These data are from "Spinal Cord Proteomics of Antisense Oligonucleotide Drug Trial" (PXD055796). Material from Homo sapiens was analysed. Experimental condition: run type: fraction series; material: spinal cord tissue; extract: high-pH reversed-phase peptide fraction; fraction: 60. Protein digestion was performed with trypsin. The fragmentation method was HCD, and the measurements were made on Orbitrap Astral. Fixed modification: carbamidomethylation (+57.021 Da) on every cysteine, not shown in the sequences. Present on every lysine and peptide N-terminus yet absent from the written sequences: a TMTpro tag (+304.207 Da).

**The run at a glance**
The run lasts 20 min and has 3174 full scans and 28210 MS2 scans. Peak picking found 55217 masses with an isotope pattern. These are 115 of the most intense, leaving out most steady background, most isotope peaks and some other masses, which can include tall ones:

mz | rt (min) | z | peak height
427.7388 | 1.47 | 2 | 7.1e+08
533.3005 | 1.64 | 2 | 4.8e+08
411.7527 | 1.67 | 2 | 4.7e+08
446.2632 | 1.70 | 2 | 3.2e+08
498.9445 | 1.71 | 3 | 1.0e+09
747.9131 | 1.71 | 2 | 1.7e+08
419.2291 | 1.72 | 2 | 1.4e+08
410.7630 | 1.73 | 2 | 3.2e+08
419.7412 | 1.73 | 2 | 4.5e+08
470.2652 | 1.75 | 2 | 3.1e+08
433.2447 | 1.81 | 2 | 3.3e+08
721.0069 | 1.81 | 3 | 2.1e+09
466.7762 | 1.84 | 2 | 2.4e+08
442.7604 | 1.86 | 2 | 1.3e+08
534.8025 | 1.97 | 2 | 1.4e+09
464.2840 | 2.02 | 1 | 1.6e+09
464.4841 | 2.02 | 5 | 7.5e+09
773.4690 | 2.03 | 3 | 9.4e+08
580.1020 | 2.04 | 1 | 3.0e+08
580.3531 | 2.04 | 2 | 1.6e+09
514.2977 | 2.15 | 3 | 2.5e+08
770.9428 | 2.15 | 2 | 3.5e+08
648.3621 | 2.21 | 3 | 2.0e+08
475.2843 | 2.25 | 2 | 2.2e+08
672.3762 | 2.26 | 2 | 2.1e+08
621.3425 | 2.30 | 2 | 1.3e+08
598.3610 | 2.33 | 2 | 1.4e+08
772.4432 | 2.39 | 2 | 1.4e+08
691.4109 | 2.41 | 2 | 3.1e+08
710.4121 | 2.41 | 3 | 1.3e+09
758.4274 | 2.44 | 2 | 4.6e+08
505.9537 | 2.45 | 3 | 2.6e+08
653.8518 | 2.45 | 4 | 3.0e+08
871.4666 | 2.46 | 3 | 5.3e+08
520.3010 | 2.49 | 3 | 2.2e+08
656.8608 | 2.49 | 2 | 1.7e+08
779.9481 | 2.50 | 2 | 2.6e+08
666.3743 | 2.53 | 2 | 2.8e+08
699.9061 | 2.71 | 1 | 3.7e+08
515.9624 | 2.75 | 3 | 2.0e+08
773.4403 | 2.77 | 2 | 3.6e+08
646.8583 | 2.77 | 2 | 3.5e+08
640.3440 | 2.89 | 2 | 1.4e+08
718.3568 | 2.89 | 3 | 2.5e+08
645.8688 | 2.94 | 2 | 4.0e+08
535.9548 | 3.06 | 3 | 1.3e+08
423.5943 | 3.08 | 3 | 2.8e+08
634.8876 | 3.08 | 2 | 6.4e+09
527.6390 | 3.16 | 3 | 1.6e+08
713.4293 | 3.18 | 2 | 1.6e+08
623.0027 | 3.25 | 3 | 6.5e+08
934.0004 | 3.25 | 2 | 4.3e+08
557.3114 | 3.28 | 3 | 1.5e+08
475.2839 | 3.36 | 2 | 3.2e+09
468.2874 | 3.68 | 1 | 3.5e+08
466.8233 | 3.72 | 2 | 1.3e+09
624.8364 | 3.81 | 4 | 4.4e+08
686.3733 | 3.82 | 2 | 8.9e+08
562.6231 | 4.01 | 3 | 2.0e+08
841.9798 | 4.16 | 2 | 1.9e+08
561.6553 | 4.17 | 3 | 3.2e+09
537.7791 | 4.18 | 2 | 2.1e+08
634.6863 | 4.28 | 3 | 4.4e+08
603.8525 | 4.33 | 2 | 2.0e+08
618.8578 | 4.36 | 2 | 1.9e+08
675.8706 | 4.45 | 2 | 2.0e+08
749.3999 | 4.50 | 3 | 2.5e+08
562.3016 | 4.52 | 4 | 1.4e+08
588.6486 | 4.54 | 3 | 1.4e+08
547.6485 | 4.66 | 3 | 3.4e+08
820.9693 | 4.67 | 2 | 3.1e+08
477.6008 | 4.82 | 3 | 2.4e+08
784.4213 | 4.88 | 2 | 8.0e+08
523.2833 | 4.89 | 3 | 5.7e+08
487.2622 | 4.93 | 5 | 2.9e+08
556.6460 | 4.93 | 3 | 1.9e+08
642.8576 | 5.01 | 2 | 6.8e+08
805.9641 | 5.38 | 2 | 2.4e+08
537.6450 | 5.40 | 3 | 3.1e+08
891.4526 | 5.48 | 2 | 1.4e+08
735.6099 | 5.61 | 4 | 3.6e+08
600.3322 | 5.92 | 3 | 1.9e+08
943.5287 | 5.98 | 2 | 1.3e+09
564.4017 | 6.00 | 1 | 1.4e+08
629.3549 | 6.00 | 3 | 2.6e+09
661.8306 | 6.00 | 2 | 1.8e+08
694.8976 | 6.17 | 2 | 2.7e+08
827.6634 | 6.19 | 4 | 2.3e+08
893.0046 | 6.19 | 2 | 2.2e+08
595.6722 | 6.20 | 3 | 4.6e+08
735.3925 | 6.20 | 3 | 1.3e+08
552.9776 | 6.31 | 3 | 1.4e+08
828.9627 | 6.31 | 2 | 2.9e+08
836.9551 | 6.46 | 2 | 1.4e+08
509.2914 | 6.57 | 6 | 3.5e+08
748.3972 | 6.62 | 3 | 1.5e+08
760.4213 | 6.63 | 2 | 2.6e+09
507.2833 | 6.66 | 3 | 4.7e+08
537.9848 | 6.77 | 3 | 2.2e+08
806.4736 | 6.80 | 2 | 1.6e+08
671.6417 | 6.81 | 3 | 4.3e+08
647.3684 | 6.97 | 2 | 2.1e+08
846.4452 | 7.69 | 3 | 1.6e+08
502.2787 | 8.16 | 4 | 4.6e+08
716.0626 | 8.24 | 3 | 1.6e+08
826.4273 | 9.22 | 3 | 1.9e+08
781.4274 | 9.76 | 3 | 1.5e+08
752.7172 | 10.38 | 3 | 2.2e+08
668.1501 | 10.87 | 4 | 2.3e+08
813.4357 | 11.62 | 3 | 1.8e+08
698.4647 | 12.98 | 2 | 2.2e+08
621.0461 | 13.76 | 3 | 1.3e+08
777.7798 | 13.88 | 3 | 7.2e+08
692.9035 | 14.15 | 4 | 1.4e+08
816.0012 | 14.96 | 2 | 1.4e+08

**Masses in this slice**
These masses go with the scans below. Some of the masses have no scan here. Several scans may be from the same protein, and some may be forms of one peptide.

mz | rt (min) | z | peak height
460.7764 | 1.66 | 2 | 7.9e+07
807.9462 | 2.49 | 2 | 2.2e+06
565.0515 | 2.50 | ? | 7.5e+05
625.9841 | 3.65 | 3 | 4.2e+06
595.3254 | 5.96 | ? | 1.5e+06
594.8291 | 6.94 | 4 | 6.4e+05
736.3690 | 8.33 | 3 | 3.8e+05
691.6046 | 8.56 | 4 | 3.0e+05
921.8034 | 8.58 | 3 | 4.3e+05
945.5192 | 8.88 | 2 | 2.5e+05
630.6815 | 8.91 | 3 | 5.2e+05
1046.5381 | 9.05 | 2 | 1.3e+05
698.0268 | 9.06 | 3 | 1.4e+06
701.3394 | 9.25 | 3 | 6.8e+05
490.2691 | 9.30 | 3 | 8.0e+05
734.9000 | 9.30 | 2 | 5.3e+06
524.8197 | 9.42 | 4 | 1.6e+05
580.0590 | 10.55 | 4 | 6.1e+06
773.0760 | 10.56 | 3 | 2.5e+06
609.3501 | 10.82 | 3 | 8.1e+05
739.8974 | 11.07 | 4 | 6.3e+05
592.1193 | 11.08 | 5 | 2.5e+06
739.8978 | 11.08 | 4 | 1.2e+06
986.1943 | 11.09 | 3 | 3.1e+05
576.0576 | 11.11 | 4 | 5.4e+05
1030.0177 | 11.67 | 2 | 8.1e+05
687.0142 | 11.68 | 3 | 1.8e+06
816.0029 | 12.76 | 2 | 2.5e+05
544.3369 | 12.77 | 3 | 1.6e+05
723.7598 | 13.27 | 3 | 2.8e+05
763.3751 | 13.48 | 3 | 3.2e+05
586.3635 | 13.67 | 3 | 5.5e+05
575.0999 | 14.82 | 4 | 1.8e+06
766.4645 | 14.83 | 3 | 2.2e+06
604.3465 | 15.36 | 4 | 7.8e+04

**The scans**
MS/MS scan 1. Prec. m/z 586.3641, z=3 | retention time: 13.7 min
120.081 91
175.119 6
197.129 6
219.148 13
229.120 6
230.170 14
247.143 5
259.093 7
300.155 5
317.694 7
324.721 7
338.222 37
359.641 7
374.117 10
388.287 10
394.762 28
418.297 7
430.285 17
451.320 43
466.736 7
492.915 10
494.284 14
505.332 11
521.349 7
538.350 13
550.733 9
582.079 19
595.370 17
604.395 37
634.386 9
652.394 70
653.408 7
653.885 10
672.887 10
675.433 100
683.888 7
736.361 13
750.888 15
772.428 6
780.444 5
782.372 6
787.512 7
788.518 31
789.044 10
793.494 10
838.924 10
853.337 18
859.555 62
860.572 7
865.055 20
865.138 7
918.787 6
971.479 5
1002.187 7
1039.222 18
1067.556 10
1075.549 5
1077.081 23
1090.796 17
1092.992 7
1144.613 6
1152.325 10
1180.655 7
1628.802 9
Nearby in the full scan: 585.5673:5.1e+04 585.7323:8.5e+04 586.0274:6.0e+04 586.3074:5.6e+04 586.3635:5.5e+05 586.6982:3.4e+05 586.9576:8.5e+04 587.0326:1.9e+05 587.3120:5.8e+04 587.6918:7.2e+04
Sequence: LSVALAFVGGSK
Confidence in the match: near certain, 99%
From: Phospholipid-transporting ATPase ABCA1 (ABCA1, O95477)
Annotated peaks:
* 120.081 = immonium F
* 219.148 = internal-FV-CO
* 247.143 = internal-FV
* 317.694 = y4-H2O++
* 418.297 = b1
* 451.320 = y1
* 505.332 = b2
* 538.350 = y2
* 595.370 = y3
* 604.395 = b3
* 634.386 = y4-H2O
* 652.394 = y4
* 675.433 = b4
* 788.518 = b5
* 859.555 = b6

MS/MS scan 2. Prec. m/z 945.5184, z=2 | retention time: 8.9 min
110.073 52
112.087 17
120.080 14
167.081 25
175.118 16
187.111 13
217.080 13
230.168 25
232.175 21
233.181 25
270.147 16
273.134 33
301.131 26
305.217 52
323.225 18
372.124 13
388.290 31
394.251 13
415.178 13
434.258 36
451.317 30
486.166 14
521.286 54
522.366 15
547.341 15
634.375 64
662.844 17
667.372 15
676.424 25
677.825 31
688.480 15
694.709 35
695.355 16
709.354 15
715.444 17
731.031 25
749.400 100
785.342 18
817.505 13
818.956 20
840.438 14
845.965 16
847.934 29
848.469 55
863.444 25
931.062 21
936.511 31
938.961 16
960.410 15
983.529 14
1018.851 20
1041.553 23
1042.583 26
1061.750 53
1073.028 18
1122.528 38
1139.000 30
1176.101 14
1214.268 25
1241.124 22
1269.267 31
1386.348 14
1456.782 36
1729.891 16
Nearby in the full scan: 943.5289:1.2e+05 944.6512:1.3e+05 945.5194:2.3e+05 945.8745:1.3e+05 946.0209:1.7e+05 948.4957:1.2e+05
Sequence: ESLDVYELDAK
Confidence in the match: near certain, 99%
From: Acid ceramidase (ASAH1, Q13510)
Annotated peaks:
* 305.217 = tag ion
* 434.258 = b1
* 451.317 = y1
* 521.286 = b2
* 522.366 = y2
* 634.375 = b3
* 749.400 = b4
* 848.469 = b5
* 936.511 = parent-H2O++
* 1042.583 = y6
* 1456.782 = y10

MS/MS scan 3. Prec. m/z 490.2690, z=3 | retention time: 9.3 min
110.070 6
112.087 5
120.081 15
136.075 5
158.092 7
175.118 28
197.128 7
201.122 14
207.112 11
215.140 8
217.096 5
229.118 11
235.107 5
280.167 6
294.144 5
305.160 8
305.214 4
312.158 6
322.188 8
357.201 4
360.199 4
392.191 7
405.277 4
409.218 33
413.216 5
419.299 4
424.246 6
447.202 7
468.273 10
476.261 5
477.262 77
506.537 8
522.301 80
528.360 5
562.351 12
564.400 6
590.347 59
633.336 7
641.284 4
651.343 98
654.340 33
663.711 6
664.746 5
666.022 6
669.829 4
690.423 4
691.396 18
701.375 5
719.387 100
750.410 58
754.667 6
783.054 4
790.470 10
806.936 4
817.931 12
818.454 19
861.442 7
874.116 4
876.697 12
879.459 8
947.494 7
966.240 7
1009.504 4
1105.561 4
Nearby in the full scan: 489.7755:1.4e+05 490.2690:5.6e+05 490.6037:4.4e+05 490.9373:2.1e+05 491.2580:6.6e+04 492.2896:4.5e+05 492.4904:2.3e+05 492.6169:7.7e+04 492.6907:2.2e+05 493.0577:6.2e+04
Sequence: GDLEVELSFR
Confidence in the match: near certain, 99%
From: Vinexin (SORBS3, O60504)
Annotated peaks:
* 112.087 = immonium R-NH3
* 120.081 = immonium F
* 158.092 = y1-NH3
* 175.118 = y1
* 201.122 = internal-LS
* 207.112 = internal-SF-CO
* 217.096 = internal-SF-H2O
* 229.118 = internal-DL
* 235.107 = internal-SF
* 305.160 = y2-NH3
* 305.214 = tag ion
* 322.188 = y2
* 392.191 = y3-NH3
* 409.218 = y3
* 477.262 = b2
* 522.301 = y4
* 562.351 = a3
* 590.347 = b3
* 633.336 = y5-H2O
* 651.343 = y5
* 691.396 = a4
* 701.375 = b4-H2O
* 719.387 = b4
* 750.410 = y6
* 818.454 = b5
* 861.442 = y7-H2O
* 879.459 = y7
* 947.494 = b6

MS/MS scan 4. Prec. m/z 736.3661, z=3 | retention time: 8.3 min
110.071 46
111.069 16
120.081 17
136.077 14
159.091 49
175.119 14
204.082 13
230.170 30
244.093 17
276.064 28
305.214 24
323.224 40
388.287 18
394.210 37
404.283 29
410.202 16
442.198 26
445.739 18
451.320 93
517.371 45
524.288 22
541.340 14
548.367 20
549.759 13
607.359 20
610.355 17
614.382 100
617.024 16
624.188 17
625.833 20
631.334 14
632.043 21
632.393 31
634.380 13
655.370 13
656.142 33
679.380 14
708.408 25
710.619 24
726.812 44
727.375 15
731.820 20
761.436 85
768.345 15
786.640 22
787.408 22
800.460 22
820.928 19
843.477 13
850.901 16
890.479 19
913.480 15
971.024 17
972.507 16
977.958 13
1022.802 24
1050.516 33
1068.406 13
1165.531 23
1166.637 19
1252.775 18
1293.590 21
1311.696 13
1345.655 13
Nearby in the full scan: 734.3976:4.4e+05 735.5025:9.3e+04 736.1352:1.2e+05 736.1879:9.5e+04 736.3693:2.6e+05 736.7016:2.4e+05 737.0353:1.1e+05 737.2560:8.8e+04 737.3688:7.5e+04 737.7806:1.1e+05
Sequence: VLN(deam)EECDQNWYK
Confidence in the match: near certain, 99%
From: Growth factor receptor-bound protein 2 (GRB2, P62993)
Annotated peaks:
* 136.077 = immonium Y
* 159.091 = immonium W
* 305.214 = tag ion
* 404.283 = b1
* 451.320 = y1
* 517.371 = b2
* 614.382 = y2
* 632.393 = b3
* 761.436 = b4
* 800.460 = y3
* 890.479 = b5
* 1050.516 = b6
* 1165.531 = b7
* 1293.590 = b8

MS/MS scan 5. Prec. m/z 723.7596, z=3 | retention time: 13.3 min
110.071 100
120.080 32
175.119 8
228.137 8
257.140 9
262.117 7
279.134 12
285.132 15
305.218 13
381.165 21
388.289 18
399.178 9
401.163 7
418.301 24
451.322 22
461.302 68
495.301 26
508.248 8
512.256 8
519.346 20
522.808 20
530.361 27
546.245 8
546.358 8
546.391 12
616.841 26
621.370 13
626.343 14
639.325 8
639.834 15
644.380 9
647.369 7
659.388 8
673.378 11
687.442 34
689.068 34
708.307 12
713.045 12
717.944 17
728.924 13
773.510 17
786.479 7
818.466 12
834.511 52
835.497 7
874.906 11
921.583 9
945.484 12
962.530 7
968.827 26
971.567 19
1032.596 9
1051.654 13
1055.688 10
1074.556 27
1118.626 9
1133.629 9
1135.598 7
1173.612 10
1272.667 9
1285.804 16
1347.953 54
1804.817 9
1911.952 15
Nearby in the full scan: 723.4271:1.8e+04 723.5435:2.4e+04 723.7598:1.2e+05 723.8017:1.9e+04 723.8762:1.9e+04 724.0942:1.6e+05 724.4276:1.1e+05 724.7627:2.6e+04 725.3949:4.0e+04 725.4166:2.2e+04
Sequence: no confident match

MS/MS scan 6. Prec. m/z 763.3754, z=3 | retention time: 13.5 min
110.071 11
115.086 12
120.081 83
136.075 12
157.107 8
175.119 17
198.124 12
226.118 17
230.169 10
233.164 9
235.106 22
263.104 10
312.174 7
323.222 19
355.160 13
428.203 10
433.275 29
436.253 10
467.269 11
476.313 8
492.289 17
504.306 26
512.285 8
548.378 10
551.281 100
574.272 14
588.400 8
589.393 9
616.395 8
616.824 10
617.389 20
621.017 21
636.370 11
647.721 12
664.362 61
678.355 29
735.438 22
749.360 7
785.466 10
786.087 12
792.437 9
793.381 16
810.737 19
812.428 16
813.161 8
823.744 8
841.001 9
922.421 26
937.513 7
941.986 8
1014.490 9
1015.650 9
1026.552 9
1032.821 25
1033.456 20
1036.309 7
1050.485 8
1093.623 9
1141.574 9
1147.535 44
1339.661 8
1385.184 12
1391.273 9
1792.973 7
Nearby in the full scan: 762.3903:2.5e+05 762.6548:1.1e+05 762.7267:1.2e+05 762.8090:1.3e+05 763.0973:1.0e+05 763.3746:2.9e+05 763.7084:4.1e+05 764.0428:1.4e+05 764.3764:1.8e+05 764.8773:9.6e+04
Sequence: QALFDFDPQEDGELGFR
Confidence in the match: near certain, 99%
From: Growth factor receptor-bound protein 2 (GRB2, P62993)
Annotated peaks:
* 120.081 = immonium F
* 157.107 = y1-H2O
* 175.119 = y1
* 355.160 = internal-PQE
* 433.275 = b1
* 476.313 = a2
* 492.289 = y4
* 504.306 = b2
* 574.272 = y10++
* 589.393 = a3
* 617.389 = b3
* 678.355 = y6
* 793.381 = y7
* 922.421 = y8
* 1026.552 = b6
* 1033.456 = y9-NH3
* 1050.485 = y9
* 1141.574 = b7
* 1147.535 = y10

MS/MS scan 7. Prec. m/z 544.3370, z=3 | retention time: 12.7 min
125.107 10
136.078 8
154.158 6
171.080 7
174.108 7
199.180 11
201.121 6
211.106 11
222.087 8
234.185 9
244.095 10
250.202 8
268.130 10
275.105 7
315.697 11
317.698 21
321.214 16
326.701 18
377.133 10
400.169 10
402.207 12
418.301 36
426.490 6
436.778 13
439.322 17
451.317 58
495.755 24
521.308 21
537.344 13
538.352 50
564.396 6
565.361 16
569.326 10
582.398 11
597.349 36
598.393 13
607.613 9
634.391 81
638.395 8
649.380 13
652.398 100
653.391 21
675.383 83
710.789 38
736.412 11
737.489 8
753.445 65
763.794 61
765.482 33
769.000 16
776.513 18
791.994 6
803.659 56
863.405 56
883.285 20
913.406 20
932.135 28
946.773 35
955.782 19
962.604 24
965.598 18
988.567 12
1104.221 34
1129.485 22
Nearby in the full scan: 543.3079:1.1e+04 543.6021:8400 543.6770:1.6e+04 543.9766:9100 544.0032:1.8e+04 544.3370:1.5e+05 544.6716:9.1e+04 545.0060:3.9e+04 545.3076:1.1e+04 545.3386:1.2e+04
Sequence: IFSILSQSK
Confidence in the match: near certain, 99%
From: Phospholipid-transporting ATPase ABCA1 (ABCA1, O95477)
Annotated peaks:
* 418.301 = b1
* 451.317 = y1
* 538.352 = y2
* 565.361 = b2
* 634.391 = b3-H2O
* 649.380 = y3-NH3
* 652.398 = b3
* 736.412 = y4-NH3
* 737.489 = a4
* 753.445 = y4
* 765.482 = b4
* 965.598 = b6

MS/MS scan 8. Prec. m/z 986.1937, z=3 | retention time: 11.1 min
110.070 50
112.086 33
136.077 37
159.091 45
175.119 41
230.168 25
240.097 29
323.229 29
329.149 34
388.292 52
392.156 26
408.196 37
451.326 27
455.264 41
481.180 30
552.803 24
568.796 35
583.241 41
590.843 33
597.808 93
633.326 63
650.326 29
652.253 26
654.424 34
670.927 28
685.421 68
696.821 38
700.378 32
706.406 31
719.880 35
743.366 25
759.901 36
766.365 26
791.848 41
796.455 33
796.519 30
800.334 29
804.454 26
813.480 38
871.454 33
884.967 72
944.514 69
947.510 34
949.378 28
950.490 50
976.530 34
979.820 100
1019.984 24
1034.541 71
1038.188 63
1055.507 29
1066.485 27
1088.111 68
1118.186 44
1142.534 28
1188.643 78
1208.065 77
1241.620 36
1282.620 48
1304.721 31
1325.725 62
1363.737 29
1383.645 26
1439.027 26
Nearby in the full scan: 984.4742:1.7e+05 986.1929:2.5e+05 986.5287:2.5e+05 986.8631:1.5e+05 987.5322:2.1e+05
Sequence: LVHWCHGAPGVIHMLMQAYK
Confidence in the match: near certain, 99%
From: LanC-like protein 2 (LANCL2, Q9NS86)
Annotated peaks:
* 110.070 = immonium H
* 136.077 = immonium Y
* 159.091 = immonium W
* 451.326 = y1
* 583.241 = internal-VHWC
* 597.808 = b7++
* 633.326 = b8++
* 654.424 = b3
* 685.421 = y3
* 759.901 = b11++
* 796.455 = y4-NH3
* 813.480 = y4
* 884.967 = b13++
* 944.514 = y5
* 950.490 = b14++
* 1188.643 = y7
* 1325.725 = y8

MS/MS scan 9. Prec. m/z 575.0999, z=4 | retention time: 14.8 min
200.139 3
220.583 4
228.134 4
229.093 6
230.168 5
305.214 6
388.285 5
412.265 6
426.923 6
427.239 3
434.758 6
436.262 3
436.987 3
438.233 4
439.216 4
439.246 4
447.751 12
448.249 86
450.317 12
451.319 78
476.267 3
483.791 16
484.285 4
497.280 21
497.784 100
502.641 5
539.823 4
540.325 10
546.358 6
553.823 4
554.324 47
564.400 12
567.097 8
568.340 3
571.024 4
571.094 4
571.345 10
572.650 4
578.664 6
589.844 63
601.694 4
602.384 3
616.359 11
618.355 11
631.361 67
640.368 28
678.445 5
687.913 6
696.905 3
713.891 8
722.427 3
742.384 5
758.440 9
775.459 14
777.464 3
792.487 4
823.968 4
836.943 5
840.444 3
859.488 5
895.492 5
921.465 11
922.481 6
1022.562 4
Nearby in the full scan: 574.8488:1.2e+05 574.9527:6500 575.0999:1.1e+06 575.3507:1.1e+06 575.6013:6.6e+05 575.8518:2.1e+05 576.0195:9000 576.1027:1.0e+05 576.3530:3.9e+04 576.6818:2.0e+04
Sequence: AIGPHDVLATLLNNLK
Confidence in the match: near certain, 99%
From: Splicing factor 3B subunit 1 (SF3B1, O75533)
Annotated peaks:
* 200.139 = internal-LN-CO
* 228.134 = internal-LN
* 229.093 = internal-NN
* 305.214 = tag ion
* 439.246 = b6-H2O++
* 448.249 = b6++
* 451.319 = y1
* 497.784 = b7++
* 546.358 = b3
* 554.324 = b8++
* 564.400 = y2
* 589.844 = b9++
* 631.361 = b10-H2O++
* 640.368 = b10++
* 678.445 = y3
* 696.905 = b11++
* 775.459 = y4-NH3
* 792.487 = y4
* 895.492 = b6

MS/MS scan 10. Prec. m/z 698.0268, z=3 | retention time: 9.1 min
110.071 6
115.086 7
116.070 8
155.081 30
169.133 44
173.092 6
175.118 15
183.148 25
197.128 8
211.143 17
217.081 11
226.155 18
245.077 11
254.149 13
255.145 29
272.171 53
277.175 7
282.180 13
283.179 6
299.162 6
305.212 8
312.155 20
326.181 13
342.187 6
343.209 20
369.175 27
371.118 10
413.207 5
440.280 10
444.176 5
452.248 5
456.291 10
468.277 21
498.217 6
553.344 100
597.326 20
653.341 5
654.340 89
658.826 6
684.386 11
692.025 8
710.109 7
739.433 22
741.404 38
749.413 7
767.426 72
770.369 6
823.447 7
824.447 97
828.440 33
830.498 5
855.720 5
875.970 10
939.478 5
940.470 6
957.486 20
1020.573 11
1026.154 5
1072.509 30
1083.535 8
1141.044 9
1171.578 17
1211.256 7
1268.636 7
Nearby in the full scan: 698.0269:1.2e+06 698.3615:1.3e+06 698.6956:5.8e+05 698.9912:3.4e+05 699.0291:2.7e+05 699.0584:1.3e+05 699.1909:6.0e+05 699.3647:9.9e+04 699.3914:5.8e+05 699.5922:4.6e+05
Sequence: YEGIGPVDESGMPIAPR
Confidence in the match: near certain, 99%
From: Vinexin (SORBS3, O60504)
Annotated peaks:
* 155.081 = internal-GP
* 169.133 = internal-PV-CO
* 175.118 = y1
* 183.148 = internal-PI-CO
* 197.128 = internal-PV
* 211.143 = internal-PI
* 217.081 = internal-ES
* 245.077 = internal-DE
* 254.149 = internal-GPV
* 255.145 = y2-NH3
* 272.171 = y2
* 277.175 = y5++
* 282.180 = internal-PIA
* 305.212 = tag ion
* 312.155 = internal-PVD
* 326.181 = y3-NH3
* 342.187 = internal-MPI
* 343.209 = y3
* 369.175 = internal-GPVD
* 440.280 = a1
* 456.291 = y4
* 468.277 = b1
* 553.344 = y5
* 597.326 = b2
* 654.340 = b3
* 684.386 = y6
* 692.025 = parent-H2O+++
* 739.433 = a4
* 741.404 = y7
* 749.413 = b4-H2O
* 767.426 = b4
* 824.447 = b5
* 828.440 = y8
* 939.478 = y9-H2O
* 957.486 = y9
* 1020.573 = b7
* 1072.509 = y10
* 1171.578 = y11
* 1268.636 = y12

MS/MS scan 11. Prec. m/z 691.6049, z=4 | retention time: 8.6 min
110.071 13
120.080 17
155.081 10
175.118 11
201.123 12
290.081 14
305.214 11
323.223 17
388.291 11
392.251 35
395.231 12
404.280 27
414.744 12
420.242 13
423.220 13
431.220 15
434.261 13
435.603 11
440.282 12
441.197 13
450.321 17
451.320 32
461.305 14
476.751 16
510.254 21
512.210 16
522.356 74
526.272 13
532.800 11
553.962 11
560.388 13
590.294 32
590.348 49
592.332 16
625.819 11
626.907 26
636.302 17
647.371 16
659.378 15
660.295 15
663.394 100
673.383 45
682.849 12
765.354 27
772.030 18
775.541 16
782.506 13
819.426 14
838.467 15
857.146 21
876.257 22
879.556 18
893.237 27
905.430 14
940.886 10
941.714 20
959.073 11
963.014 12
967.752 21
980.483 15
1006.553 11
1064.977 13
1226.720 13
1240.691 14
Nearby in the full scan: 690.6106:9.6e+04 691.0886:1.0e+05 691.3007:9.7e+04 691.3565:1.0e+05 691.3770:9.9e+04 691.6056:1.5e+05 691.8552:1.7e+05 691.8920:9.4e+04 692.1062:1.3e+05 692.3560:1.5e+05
Sequence: ATGEESTQAEISCESPFLAK
Confidence in the match: very likely, 90%
From: Microtubule-associated protein 2 (MAP2, P11137)
Annotated peaks:
* 120.080 = immonium F
* 305.214 = tag ion
* 440.282 = y5++
* 451.320 = y1
* 522.356 = y2
* 782.506 = y4
* 819.426 = y12-H2O++
* 879.556 = y5
* 980.483 = b7

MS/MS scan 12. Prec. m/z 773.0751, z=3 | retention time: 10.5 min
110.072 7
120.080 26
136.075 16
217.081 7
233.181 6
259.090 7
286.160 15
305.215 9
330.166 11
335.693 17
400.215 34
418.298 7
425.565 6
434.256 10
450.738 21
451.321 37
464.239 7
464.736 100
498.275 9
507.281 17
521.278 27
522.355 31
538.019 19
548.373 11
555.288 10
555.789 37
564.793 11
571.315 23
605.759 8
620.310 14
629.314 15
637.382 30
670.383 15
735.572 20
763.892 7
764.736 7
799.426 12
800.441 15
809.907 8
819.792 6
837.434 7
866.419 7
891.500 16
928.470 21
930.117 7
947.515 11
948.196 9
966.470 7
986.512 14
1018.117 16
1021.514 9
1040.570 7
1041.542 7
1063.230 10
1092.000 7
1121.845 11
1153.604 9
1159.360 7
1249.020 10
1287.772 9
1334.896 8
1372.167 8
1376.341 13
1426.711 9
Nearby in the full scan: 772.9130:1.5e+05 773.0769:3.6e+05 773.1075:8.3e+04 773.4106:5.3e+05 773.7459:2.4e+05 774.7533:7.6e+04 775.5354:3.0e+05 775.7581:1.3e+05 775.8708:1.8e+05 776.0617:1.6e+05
Sequence: EHVEEISELFYDAK
Confidence in the match: near certain, 99%
From: RuvB-like 1 (RUVBL1, Q9Y265)
Annotated peaks:
* 110.072 = immonium H
* 120.080 = immonium F
* 136.075 = immonium Y
* 217.081 = internal-SE
* 259.090 = internal-EE
* 286.160 = b2++
* 305.215 = tag ion
* 330.166 = internal-EIS
* 335.693 = b3++
* 400.215 = b4++
* 434.256 = b1
* 451.321 = y1
* 464.736 = b5++
* 521.278 = b6++
* 522.355 = y2
* 555.789 = b7-H2O++
* 564.793 = b7++
* 571.315 = b2
* 620.310 = b8-H2O++
* 629.314 = b8++
* 637.382 = y3
* 670.383 = b3
* 799.426 = b4
* 800.441 = y4
* 928.470 = b5
* 947.515 = y5
* 1041.542 = b6

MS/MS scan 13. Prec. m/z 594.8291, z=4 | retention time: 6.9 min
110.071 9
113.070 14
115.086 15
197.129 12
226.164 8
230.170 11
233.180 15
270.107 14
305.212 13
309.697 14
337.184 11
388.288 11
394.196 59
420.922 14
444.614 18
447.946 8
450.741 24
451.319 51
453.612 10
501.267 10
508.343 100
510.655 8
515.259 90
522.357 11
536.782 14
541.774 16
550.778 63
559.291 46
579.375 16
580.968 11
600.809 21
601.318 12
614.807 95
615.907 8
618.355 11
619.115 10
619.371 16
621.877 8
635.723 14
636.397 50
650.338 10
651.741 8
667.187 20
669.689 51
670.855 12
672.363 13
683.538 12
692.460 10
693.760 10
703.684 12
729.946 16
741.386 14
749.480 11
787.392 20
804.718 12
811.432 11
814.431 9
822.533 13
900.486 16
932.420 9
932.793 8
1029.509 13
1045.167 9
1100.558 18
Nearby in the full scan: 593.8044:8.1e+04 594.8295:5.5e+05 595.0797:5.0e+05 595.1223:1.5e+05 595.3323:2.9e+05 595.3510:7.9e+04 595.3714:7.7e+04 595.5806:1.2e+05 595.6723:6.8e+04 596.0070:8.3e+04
Sequence: THEDIEAQ(deam)IREIQGK
Confidence in the match: likely, 70%
Other candidates: THEDIEAQIREIQGK with an M+1 precursor - long shot, 15%
The 1 Da shift has two readings: isotope or deamidation.
From: Splicing factor 3B subunit 1 (SF3B1, O75533)
Annotated peaks (best match):
* 110.071 = immonium H
* 226.164 = y1++
* 305.212 = tag ion
* 394.196 = b4++
* 450.741 = b5++
* 451.319 = y1
* 508.343 = y2
* 515.259 = b6++
* 541.774 = b7-H2O++
* 550.778 = b7++
* 580.968 = b12+++
* 619.371 = y3-NH3
* 636.397 = y3
* 672.363 = b3
* 741.386 = b10-NH3++
* 749.480 = y4
* 787.392 = b4
* 814.431 = b11++
* 900.486 = b5
* 1029.509 = b6
* 1100.558 = b7

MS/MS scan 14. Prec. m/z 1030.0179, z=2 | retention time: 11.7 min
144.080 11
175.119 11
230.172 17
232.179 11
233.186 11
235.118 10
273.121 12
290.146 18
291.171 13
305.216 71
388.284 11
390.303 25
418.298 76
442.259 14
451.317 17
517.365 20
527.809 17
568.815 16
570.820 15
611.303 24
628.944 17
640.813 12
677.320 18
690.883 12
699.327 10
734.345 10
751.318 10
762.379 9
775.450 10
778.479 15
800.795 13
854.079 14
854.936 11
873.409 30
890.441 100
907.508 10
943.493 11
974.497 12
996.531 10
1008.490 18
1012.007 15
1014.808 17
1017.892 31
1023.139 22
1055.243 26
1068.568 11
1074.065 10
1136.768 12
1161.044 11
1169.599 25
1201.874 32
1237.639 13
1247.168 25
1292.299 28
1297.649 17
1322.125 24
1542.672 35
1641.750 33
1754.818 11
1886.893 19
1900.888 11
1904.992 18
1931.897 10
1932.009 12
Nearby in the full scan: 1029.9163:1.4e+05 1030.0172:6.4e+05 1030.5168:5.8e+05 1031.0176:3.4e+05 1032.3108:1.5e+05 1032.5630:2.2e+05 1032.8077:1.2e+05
Sequence: LVSSSEFDQVLMEDR
Confidence in the match: near certain, 99%
From: Guanine nucleotide-binding protein subunit alpha-13 (GNA13, Q14344)
Annotated peaks:
* 175.119 = y1
* 273.121 = y2-NH3
* 290.146 = y2
* 305.216 = tag ion
* 390.303 = a1
* 418.298 = b1
* 517.365 = b2
* 762.379 = y6
* 873.409 = y7-NH3
* 890.441 = y7
* 907.508 = b6
* 1169.599 = b8
* 1297.649 = b9
* 1542.672 = y13
* 1641.750 = y14

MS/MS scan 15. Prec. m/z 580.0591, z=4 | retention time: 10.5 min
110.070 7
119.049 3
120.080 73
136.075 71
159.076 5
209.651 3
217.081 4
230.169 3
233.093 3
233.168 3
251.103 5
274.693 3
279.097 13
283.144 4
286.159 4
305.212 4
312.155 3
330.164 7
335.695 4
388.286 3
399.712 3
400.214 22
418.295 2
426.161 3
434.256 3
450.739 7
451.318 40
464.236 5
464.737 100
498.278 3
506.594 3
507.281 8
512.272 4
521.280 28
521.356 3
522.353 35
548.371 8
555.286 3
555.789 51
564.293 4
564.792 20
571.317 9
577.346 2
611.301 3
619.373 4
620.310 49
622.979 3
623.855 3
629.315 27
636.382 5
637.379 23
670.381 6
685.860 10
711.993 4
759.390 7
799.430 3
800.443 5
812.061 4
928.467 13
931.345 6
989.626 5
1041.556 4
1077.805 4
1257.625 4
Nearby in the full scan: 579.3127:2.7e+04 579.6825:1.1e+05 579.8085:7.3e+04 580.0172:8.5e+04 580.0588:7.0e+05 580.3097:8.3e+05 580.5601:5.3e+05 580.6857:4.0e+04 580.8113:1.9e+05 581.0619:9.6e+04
The same neutral mass as scan 12, in a different charge state and at about the same time. Recurring here: that scan's b6, b6++, b7++, b8++, y1, y2, y3 and y4.
Sequence: EHVEEISELFYDAK
Confidence in the match: near certain, 99%
From: RuvB-like 1 (RUVBL1, Q9Y265)
Annotated peaks:
* 110.070 = immonium H
* 120.080 = immonium F
* 136.075 = immonium Y
* 217.081 = internal-SE
* 251.103 = internal-YD-CO
* 279.097 = internal-YD
* 286.159 = b2++
* 305.212 = tag ion
* 312.155 = internal-EIS-H2O
* 330.164 = internal-EIS
* 335.695 = b3++
* 400.214 = b4++
* 426.161 = internal-FYD
* 434.256 = b1
* 451.318 = y1
* 464.737 = b5++
* 512.272 = b6-H2O++
* 521.280 = b6++
* 522.353 = y2
* 555.789 = b7-H2O++
* 564.792 = b7++
* 571.317 = b2
* 619.373 = y3-H2O
* 620.310 = b8-H2O++
* 629.315 = b8++
* 637.379 = y3
* 670.381 = b3
* 685.860 = b9++
* 759.390 = b10++
* 799.430 = b4
* 800.443 = y4
* 928.467 = b5
* 1041.556 = b6
* 1257.625 = b8

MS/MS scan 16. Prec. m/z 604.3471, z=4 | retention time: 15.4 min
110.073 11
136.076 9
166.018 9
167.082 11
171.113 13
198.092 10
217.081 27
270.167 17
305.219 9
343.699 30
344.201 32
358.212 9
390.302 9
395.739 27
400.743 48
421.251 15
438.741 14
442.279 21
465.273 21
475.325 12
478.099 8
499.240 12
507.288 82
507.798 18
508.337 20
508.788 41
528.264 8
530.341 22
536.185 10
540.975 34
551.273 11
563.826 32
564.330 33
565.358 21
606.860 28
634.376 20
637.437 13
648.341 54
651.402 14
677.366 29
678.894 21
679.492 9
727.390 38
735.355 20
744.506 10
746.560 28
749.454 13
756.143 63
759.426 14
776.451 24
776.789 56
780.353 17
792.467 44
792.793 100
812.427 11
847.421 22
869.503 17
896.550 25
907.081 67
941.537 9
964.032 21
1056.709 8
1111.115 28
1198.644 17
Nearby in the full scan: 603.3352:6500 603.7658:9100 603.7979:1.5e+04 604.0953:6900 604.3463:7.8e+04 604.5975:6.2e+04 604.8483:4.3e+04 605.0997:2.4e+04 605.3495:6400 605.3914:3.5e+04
Sequence: HPFIVDLIYAFQTGGK
Confidence in the match: near certain, 99%
From: Ribosomal protein S6 kinase beta-1 (RPS6KB1, P23443)
Annotated peaks:
* 110.073 = immonium H
* 136.076 = immonium Y
* 270.167 = b2++
* 343.699 = b3++
* 442.279 = b1
* 507.288 = b6++
* 508.337 = y2
* 563.826 = b7++
* 564.330 = b7++ M+1
* 565.358 = y3
* 776.451 = y5-H2O
* 941.537 = y6

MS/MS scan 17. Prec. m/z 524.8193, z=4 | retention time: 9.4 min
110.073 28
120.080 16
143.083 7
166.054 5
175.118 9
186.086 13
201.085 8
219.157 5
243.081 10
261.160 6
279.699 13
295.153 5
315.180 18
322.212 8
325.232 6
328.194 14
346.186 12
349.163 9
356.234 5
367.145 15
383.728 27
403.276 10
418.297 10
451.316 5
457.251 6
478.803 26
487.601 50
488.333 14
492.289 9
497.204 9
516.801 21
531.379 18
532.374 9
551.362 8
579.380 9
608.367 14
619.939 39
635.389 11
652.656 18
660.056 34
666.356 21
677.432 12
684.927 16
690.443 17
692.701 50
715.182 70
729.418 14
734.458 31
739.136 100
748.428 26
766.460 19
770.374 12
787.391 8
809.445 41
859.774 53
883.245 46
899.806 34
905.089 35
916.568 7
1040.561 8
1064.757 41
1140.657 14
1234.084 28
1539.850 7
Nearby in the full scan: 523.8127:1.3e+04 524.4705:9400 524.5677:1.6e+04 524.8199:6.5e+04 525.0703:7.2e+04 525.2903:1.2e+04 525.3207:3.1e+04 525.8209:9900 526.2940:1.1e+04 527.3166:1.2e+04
Sequence: VFGASAKVVHFLGR
Confidence in the match: near certain, 99%
From: Glycogenin-1 (GYG1, P46976)
Annotated peaks:
* 110.073 = immonium H
* 120.080 = immonium F
* 175.118 = y1
* 315.180 = y5++
* 328.194 = y3-NH3
* 492.289 = y4
* 608.367 = b3
* 635.389 = b7++
* 684.927 = b8++
* 734.458 = b9++
* 748.428 = b5-H2O

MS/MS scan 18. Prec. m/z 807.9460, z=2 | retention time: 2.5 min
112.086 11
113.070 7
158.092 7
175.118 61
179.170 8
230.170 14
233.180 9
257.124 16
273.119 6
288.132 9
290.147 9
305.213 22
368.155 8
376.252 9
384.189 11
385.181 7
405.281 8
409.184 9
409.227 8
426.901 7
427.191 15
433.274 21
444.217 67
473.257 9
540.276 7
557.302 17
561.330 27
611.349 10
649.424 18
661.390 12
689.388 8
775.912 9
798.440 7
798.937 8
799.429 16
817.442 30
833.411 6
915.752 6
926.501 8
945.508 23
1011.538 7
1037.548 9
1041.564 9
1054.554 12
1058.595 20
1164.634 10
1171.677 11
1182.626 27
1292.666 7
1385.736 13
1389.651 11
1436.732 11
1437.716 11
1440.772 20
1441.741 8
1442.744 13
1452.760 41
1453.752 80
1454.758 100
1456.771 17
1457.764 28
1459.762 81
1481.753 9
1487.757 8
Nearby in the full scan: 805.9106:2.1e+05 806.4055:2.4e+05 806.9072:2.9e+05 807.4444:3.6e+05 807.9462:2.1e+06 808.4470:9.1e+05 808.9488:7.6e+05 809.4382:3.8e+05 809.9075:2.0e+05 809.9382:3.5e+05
Sequence: QQQQQLLPGDR
Confidence in the match: near certain, 99%
From: Misshapen-like kinase 1 (MINK1, Q8N4C8)
Annotated peaks:
* 112.086 = immonium R-NH3
* 158.092 = y1-NH3
* 175.118 = y1
* 257.124 = internal-QQ
* 273.119 = y2-NH3
* 290.147 = y2
* 305.213 = tag ion
* 385.181 = internal-QQQ
* 405.281 = a1
* 427.191 = y4-NH3
* 433.274 = b1
* 444.217 = y4
* 540.276 = y5-NH3
* 557.302 = y5
* 561.330 = b2
* 661.390 = a3
* 689.388 = b3
* 798.440 = y7
* 798.937 = parent-H2O++
* 799.429 = parent-NH3++
* 817.442 = b4
* 926.501 = y8
* 945.508 = b5
* 1037.548 = y9-NH3
* 1041.564 = b6-NH3
* 1054.554 = y9
* 1058.595 = b6
* 1164.634 = y10-H2O
* 1171.677 = b7
* 1182.626 = y10
* 1440.772 = b10

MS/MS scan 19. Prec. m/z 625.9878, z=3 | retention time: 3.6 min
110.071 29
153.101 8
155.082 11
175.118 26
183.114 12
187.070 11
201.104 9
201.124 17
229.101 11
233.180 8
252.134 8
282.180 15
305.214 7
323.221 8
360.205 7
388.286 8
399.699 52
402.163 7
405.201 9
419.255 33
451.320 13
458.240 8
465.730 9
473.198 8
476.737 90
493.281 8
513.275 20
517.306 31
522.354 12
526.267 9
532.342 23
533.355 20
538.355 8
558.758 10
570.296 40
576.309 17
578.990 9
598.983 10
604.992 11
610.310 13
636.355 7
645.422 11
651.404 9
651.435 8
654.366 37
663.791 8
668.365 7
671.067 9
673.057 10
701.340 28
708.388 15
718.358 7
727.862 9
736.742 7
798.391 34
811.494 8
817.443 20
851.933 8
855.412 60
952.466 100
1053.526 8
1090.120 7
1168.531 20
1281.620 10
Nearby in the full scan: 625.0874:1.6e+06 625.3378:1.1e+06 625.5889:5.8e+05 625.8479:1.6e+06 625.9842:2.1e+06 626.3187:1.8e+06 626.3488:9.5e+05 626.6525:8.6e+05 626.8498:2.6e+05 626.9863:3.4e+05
Sequence: NLLDGEM(ox)EHSAALR
Confidence in the match: near certain, 99%
From: Sorting nexin-29 (SNX29, Q8TEQ0)
Annotated peaks:
* 110.071 = immonium H
* 175.118 = y1
* 305.214 = tag ion
* 419.255 = b1
* 465.730 = y8++
* 517.306 = y5
* 532.342 = b2
* 558.758 = y10++
* 636.355 = y6-H2O
* 645.422 = b3
* 654.366 = y6

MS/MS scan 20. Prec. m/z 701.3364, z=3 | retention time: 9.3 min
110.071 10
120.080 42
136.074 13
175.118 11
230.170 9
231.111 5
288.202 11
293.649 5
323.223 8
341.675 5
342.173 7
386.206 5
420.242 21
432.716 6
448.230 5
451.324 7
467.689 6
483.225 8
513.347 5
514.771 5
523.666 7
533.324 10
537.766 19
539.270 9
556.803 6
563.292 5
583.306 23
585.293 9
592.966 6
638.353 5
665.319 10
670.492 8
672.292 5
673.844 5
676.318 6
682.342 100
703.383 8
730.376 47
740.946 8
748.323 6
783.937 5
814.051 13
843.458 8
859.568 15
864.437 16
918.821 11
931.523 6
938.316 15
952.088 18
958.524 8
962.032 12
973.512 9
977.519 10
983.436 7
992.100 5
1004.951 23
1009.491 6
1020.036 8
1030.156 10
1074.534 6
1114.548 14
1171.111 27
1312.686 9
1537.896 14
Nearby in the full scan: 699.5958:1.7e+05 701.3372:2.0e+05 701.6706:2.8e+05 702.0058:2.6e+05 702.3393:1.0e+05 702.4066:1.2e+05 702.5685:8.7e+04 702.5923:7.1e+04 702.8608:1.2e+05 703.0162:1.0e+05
Sequence: DYFLEFEGDPHCLR
Confidence in the match: near certain, 99%
From: Guanine nucleotide-binding protein subunit alpha-13 (GNA13, Q14344)
Annotated peaks:
* 110.071 = immonium H
* 120.080 = immonium F
* 136.074 = immonium Y
* 175.118 = y1
* 288.202 = y2
* 341.675 = y5++
* 420.242 = b1
* 448.230 = y3
* 483.225 = y8-H2O++
* 583.306 = b2
* 585.293 = y4
* 665.319 = y5-NH3
* 682.342 = y5
* 730.376 = b3
* 843.458 = b4
* 983.436 = y8

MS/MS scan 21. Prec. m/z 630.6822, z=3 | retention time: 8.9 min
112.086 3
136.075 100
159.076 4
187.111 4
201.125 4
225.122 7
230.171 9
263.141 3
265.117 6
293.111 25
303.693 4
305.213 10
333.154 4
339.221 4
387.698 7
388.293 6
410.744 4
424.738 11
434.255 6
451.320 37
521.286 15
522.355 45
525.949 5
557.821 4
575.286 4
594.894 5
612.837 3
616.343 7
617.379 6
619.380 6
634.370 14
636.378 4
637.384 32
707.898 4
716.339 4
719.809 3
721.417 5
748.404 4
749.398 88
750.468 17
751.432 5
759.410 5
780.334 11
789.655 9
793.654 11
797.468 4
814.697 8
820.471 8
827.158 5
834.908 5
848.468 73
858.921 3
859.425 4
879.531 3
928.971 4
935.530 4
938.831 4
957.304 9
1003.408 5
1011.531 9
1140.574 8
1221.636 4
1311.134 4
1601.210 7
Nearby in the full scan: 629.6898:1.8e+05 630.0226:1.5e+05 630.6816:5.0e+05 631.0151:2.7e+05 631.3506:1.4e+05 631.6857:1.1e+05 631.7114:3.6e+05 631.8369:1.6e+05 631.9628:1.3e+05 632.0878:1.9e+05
Same neutral mass as scan 2, at another charge and at about the same time. Recurring here: scan 2's b1, b2, b3, b4, b5, y1 and y2.
Sequence: ESLDVYELDAK
Confidence in the match: near certain, 99%
From: Acid ceramidase (ASAH1, Q13510)
Annotated peaks:
* 136.075 = immonium Y
* 201.125 = internal-SL
* 263.141 = internal-VY
* 265.117 = internal-YE-CO
* 293.111 = internal-YE
* 305.213 = tag ion
* 434.255 = b1
* 451.320 = y1
* 521.286 = b2
* 522.355 = y2
* 634.370 = b3
* 637.384 = y3
* 749.398 = b4
* 750.468 = y4
* 820.471 = a5
* 848.468 = b5
* 1011.531 = b6
* 1140.574 = b7

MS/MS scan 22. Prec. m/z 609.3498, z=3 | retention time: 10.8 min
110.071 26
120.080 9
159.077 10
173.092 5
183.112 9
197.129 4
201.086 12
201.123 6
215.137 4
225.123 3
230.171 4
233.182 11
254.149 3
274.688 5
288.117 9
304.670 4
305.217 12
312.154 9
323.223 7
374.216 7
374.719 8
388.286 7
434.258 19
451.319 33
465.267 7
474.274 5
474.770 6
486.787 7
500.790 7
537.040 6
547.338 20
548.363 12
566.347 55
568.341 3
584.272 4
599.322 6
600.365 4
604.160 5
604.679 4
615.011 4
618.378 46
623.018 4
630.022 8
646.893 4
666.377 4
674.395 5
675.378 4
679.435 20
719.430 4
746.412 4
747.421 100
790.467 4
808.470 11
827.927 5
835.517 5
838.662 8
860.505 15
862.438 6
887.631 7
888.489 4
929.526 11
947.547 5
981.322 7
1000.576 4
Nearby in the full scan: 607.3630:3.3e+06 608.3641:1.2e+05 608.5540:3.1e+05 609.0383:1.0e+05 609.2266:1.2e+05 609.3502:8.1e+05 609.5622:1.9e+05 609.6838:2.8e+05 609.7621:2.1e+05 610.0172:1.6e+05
Sequence: ELAELSAELDK
Confidence in the match: near certain, 99%
From: Vinexin (SORBS3, O60504)
Annotated peaks:
* 159.077 = internal-SA
* 173.092 = internal-AE-CO
* 183.112 = internal-LS-H2O
* 201.086 = internal-AE
* 201.123 = internal-LS
* 288.117 = internal-SAE
* 305.217 = tag ion
* 434.258 = b1
* 451.319 = y1
* 474.770 = y6-H2O++
* 547.338 = b2
* 566.347 = y2
* 600.365 = b3-H2O
* 618.378 = b3
* 679.435 = y3
* 719.430 = a4
* 747.421 = b4
* 790.467 = y4-H2O
* 808.470 = y4
* 860.505 = b5
* 929.526 = b6-H2O
* 947.547 = b6
* 1000.576 = b7-H2O

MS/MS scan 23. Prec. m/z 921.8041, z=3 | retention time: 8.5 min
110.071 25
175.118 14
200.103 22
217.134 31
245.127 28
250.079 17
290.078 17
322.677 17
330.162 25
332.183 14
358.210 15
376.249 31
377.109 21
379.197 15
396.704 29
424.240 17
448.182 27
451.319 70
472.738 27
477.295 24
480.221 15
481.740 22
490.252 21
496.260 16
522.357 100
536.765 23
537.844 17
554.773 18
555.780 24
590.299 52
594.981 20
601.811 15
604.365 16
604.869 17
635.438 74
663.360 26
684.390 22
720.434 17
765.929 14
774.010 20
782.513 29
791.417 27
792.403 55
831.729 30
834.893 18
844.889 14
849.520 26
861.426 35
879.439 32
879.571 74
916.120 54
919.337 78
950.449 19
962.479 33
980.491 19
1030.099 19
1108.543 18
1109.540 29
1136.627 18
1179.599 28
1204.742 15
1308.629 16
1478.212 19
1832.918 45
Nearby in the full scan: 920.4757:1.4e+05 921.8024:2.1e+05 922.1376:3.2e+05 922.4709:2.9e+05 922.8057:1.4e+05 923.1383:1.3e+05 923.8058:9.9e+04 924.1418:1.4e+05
Same neutral mass as scan 11, in a different charge state and at about the same time. Shared peaks include that scan's b7, y1, y2, y4 and y5.
Sequence: ATGEESTQAEISCESPFLAK
Confidence in the match: near certain, 99%
From: Microtubule-associated protein 2 (MAP2, P11137)
Annotated peaks:
* 200.103 = internal-QA
* 217.134 = internal-PF-CO
* 245.127 = internal-PF
* 290.078 = internal-CE
* 358.210 = internal-PFL
* 376.249 = b1
* 377.109 = internal-SCE
* 451.319 = y1
* 477.295 = b2
* 522.357 = y2
* 635.438 = y3
* 663.360 = b4
* 782.513 = y4
* 792.403 = b5
* 861.426 = b6-H2O
* 879.439 = b6
* 879.571 = y5
* 916.120 = parent-NH3+++
* 962.479 = b7-H2O
* 980.491 = b7
* 1108.543 = b8
* 1179.599 = b9
* 1308.629 = b10

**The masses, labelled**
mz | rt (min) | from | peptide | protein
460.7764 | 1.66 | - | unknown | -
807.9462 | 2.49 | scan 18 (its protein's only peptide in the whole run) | QQQQQLLPGDR | MINK1 (rests on one peptide)
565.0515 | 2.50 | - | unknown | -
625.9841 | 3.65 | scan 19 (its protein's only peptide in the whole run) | NLLDGEM(ox)EHSAALR | SNX29 (rests on one peptide)
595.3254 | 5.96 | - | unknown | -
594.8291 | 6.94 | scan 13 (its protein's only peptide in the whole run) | THEDIEAQ(deam)IREIQGK (uncertain) | SF3B1 (rests on one peptide)
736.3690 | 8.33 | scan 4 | VLN(deam)EECDQNWYK | GRB2
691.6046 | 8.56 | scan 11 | ATGEESTQAEISCESPFLAK | MAP2
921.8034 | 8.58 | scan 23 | ATGEESTQAEISCESPFLAK | MAP2
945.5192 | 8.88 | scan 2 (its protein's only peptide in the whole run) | ESLDVYELDAK | ASAH1 (rests on one peptide)
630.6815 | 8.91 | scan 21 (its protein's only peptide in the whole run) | ESLDVYELDAK | ASAH1 (rests on one peptide)
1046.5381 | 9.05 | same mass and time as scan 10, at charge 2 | YEGIGPVDESGMPIAPR | SORBS3
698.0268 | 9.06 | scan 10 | YEGIGPVDESGMPIAPR | SORBS3
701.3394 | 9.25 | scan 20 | DYFLEFEGDPHCLR | GNA13
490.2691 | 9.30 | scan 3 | GDLEVELSFR | SORBS3
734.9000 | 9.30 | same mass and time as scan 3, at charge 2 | GDLEVELSFR | SORBS3
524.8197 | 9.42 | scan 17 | VFGASAKVVHFLGR | GYG1
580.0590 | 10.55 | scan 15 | EHVEEISELFYDAK | RUVBL1
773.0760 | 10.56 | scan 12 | EHVEEISELFYDAK | RUVBL1
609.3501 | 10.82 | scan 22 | ELAELSAELDK | SORBS3
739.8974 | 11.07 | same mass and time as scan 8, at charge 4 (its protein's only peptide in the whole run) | LVHWCHGAPGVIHMLMQAYK | LANCL2 (rests on one peptide)
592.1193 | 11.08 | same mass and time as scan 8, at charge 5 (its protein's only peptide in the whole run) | LVHWCHGAPGVIHMLMQAYK | LANCL2 (rests on one peptide)
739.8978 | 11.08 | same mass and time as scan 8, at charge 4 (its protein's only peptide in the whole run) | LVHWCHGAPGVIHMLMQAYK | LANCL2 (rests on one peptide)
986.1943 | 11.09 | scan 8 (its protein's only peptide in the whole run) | LVHWCHGAPGVIHMLMQAYK | LANCL2 (rests on one peptide)
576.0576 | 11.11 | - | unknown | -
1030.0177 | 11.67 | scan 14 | LVSSSEFDQVLMEDR | GNA13
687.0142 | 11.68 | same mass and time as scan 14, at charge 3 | LVSSSEFDQVLMEDR | GNA13
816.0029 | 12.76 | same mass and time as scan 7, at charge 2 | IFSILSQSK | ABCA1
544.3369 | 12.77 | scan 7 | IFSILSQSK | ABCA1
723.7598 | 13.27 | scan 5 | unknown | -
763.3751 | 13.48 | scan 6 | QALFDFDPQEDGELGFR | GRB2
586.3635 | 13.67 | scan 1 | LSVALAFVGGSK | ABCA1
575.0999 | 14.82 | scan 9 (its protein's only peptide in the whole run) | AIGPHDVLATLLNNLK | SF3B1 (rests on one peptide)
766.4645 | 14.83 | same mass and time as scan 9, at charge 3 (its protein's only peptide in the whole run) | AIGPHDVLATLLNNLK | SF3B1 (rests on one peptide)
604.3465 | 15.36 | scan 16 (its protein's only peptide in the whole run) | HPFIVDLIYAFQTGGK | RPS6KB1 (rests on one peptide)

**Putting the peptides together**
- Scans 1 and 7: 2 peptides of Phospholipid-transporting ATPase ABCA1 (ABCA1, O95477). These scans cover residues 1041-1052 and 2190-2198 of its 2261 residues.
- Scans 3, 10 and 22: 3 peptides of Vinexin (SORBS3, O60504). These scans cover residues 121-137, 278-288 and 467-476 of its 671 residues.
- Scans 4 and 6: 2 peptides of Growth factor receptor-bound protein 2 (GRB2, P62993). These scans cover residues 27-38 and 162-178 of its 217 residues.
- Scans 9 and 13: 2 peptides of Splicing factor 3B subunit 1 (SF3B1, O75533). These scans cover residues 7-21 and 1087-1102 of its 1304 residues.
- Scans 14 and 20: 2 peptides of Guanine nucleotide-binding protein subunit alpha-13 (GNA13, Q14344). These scans cover residues 246-260 and 307-320 of its 377 residues.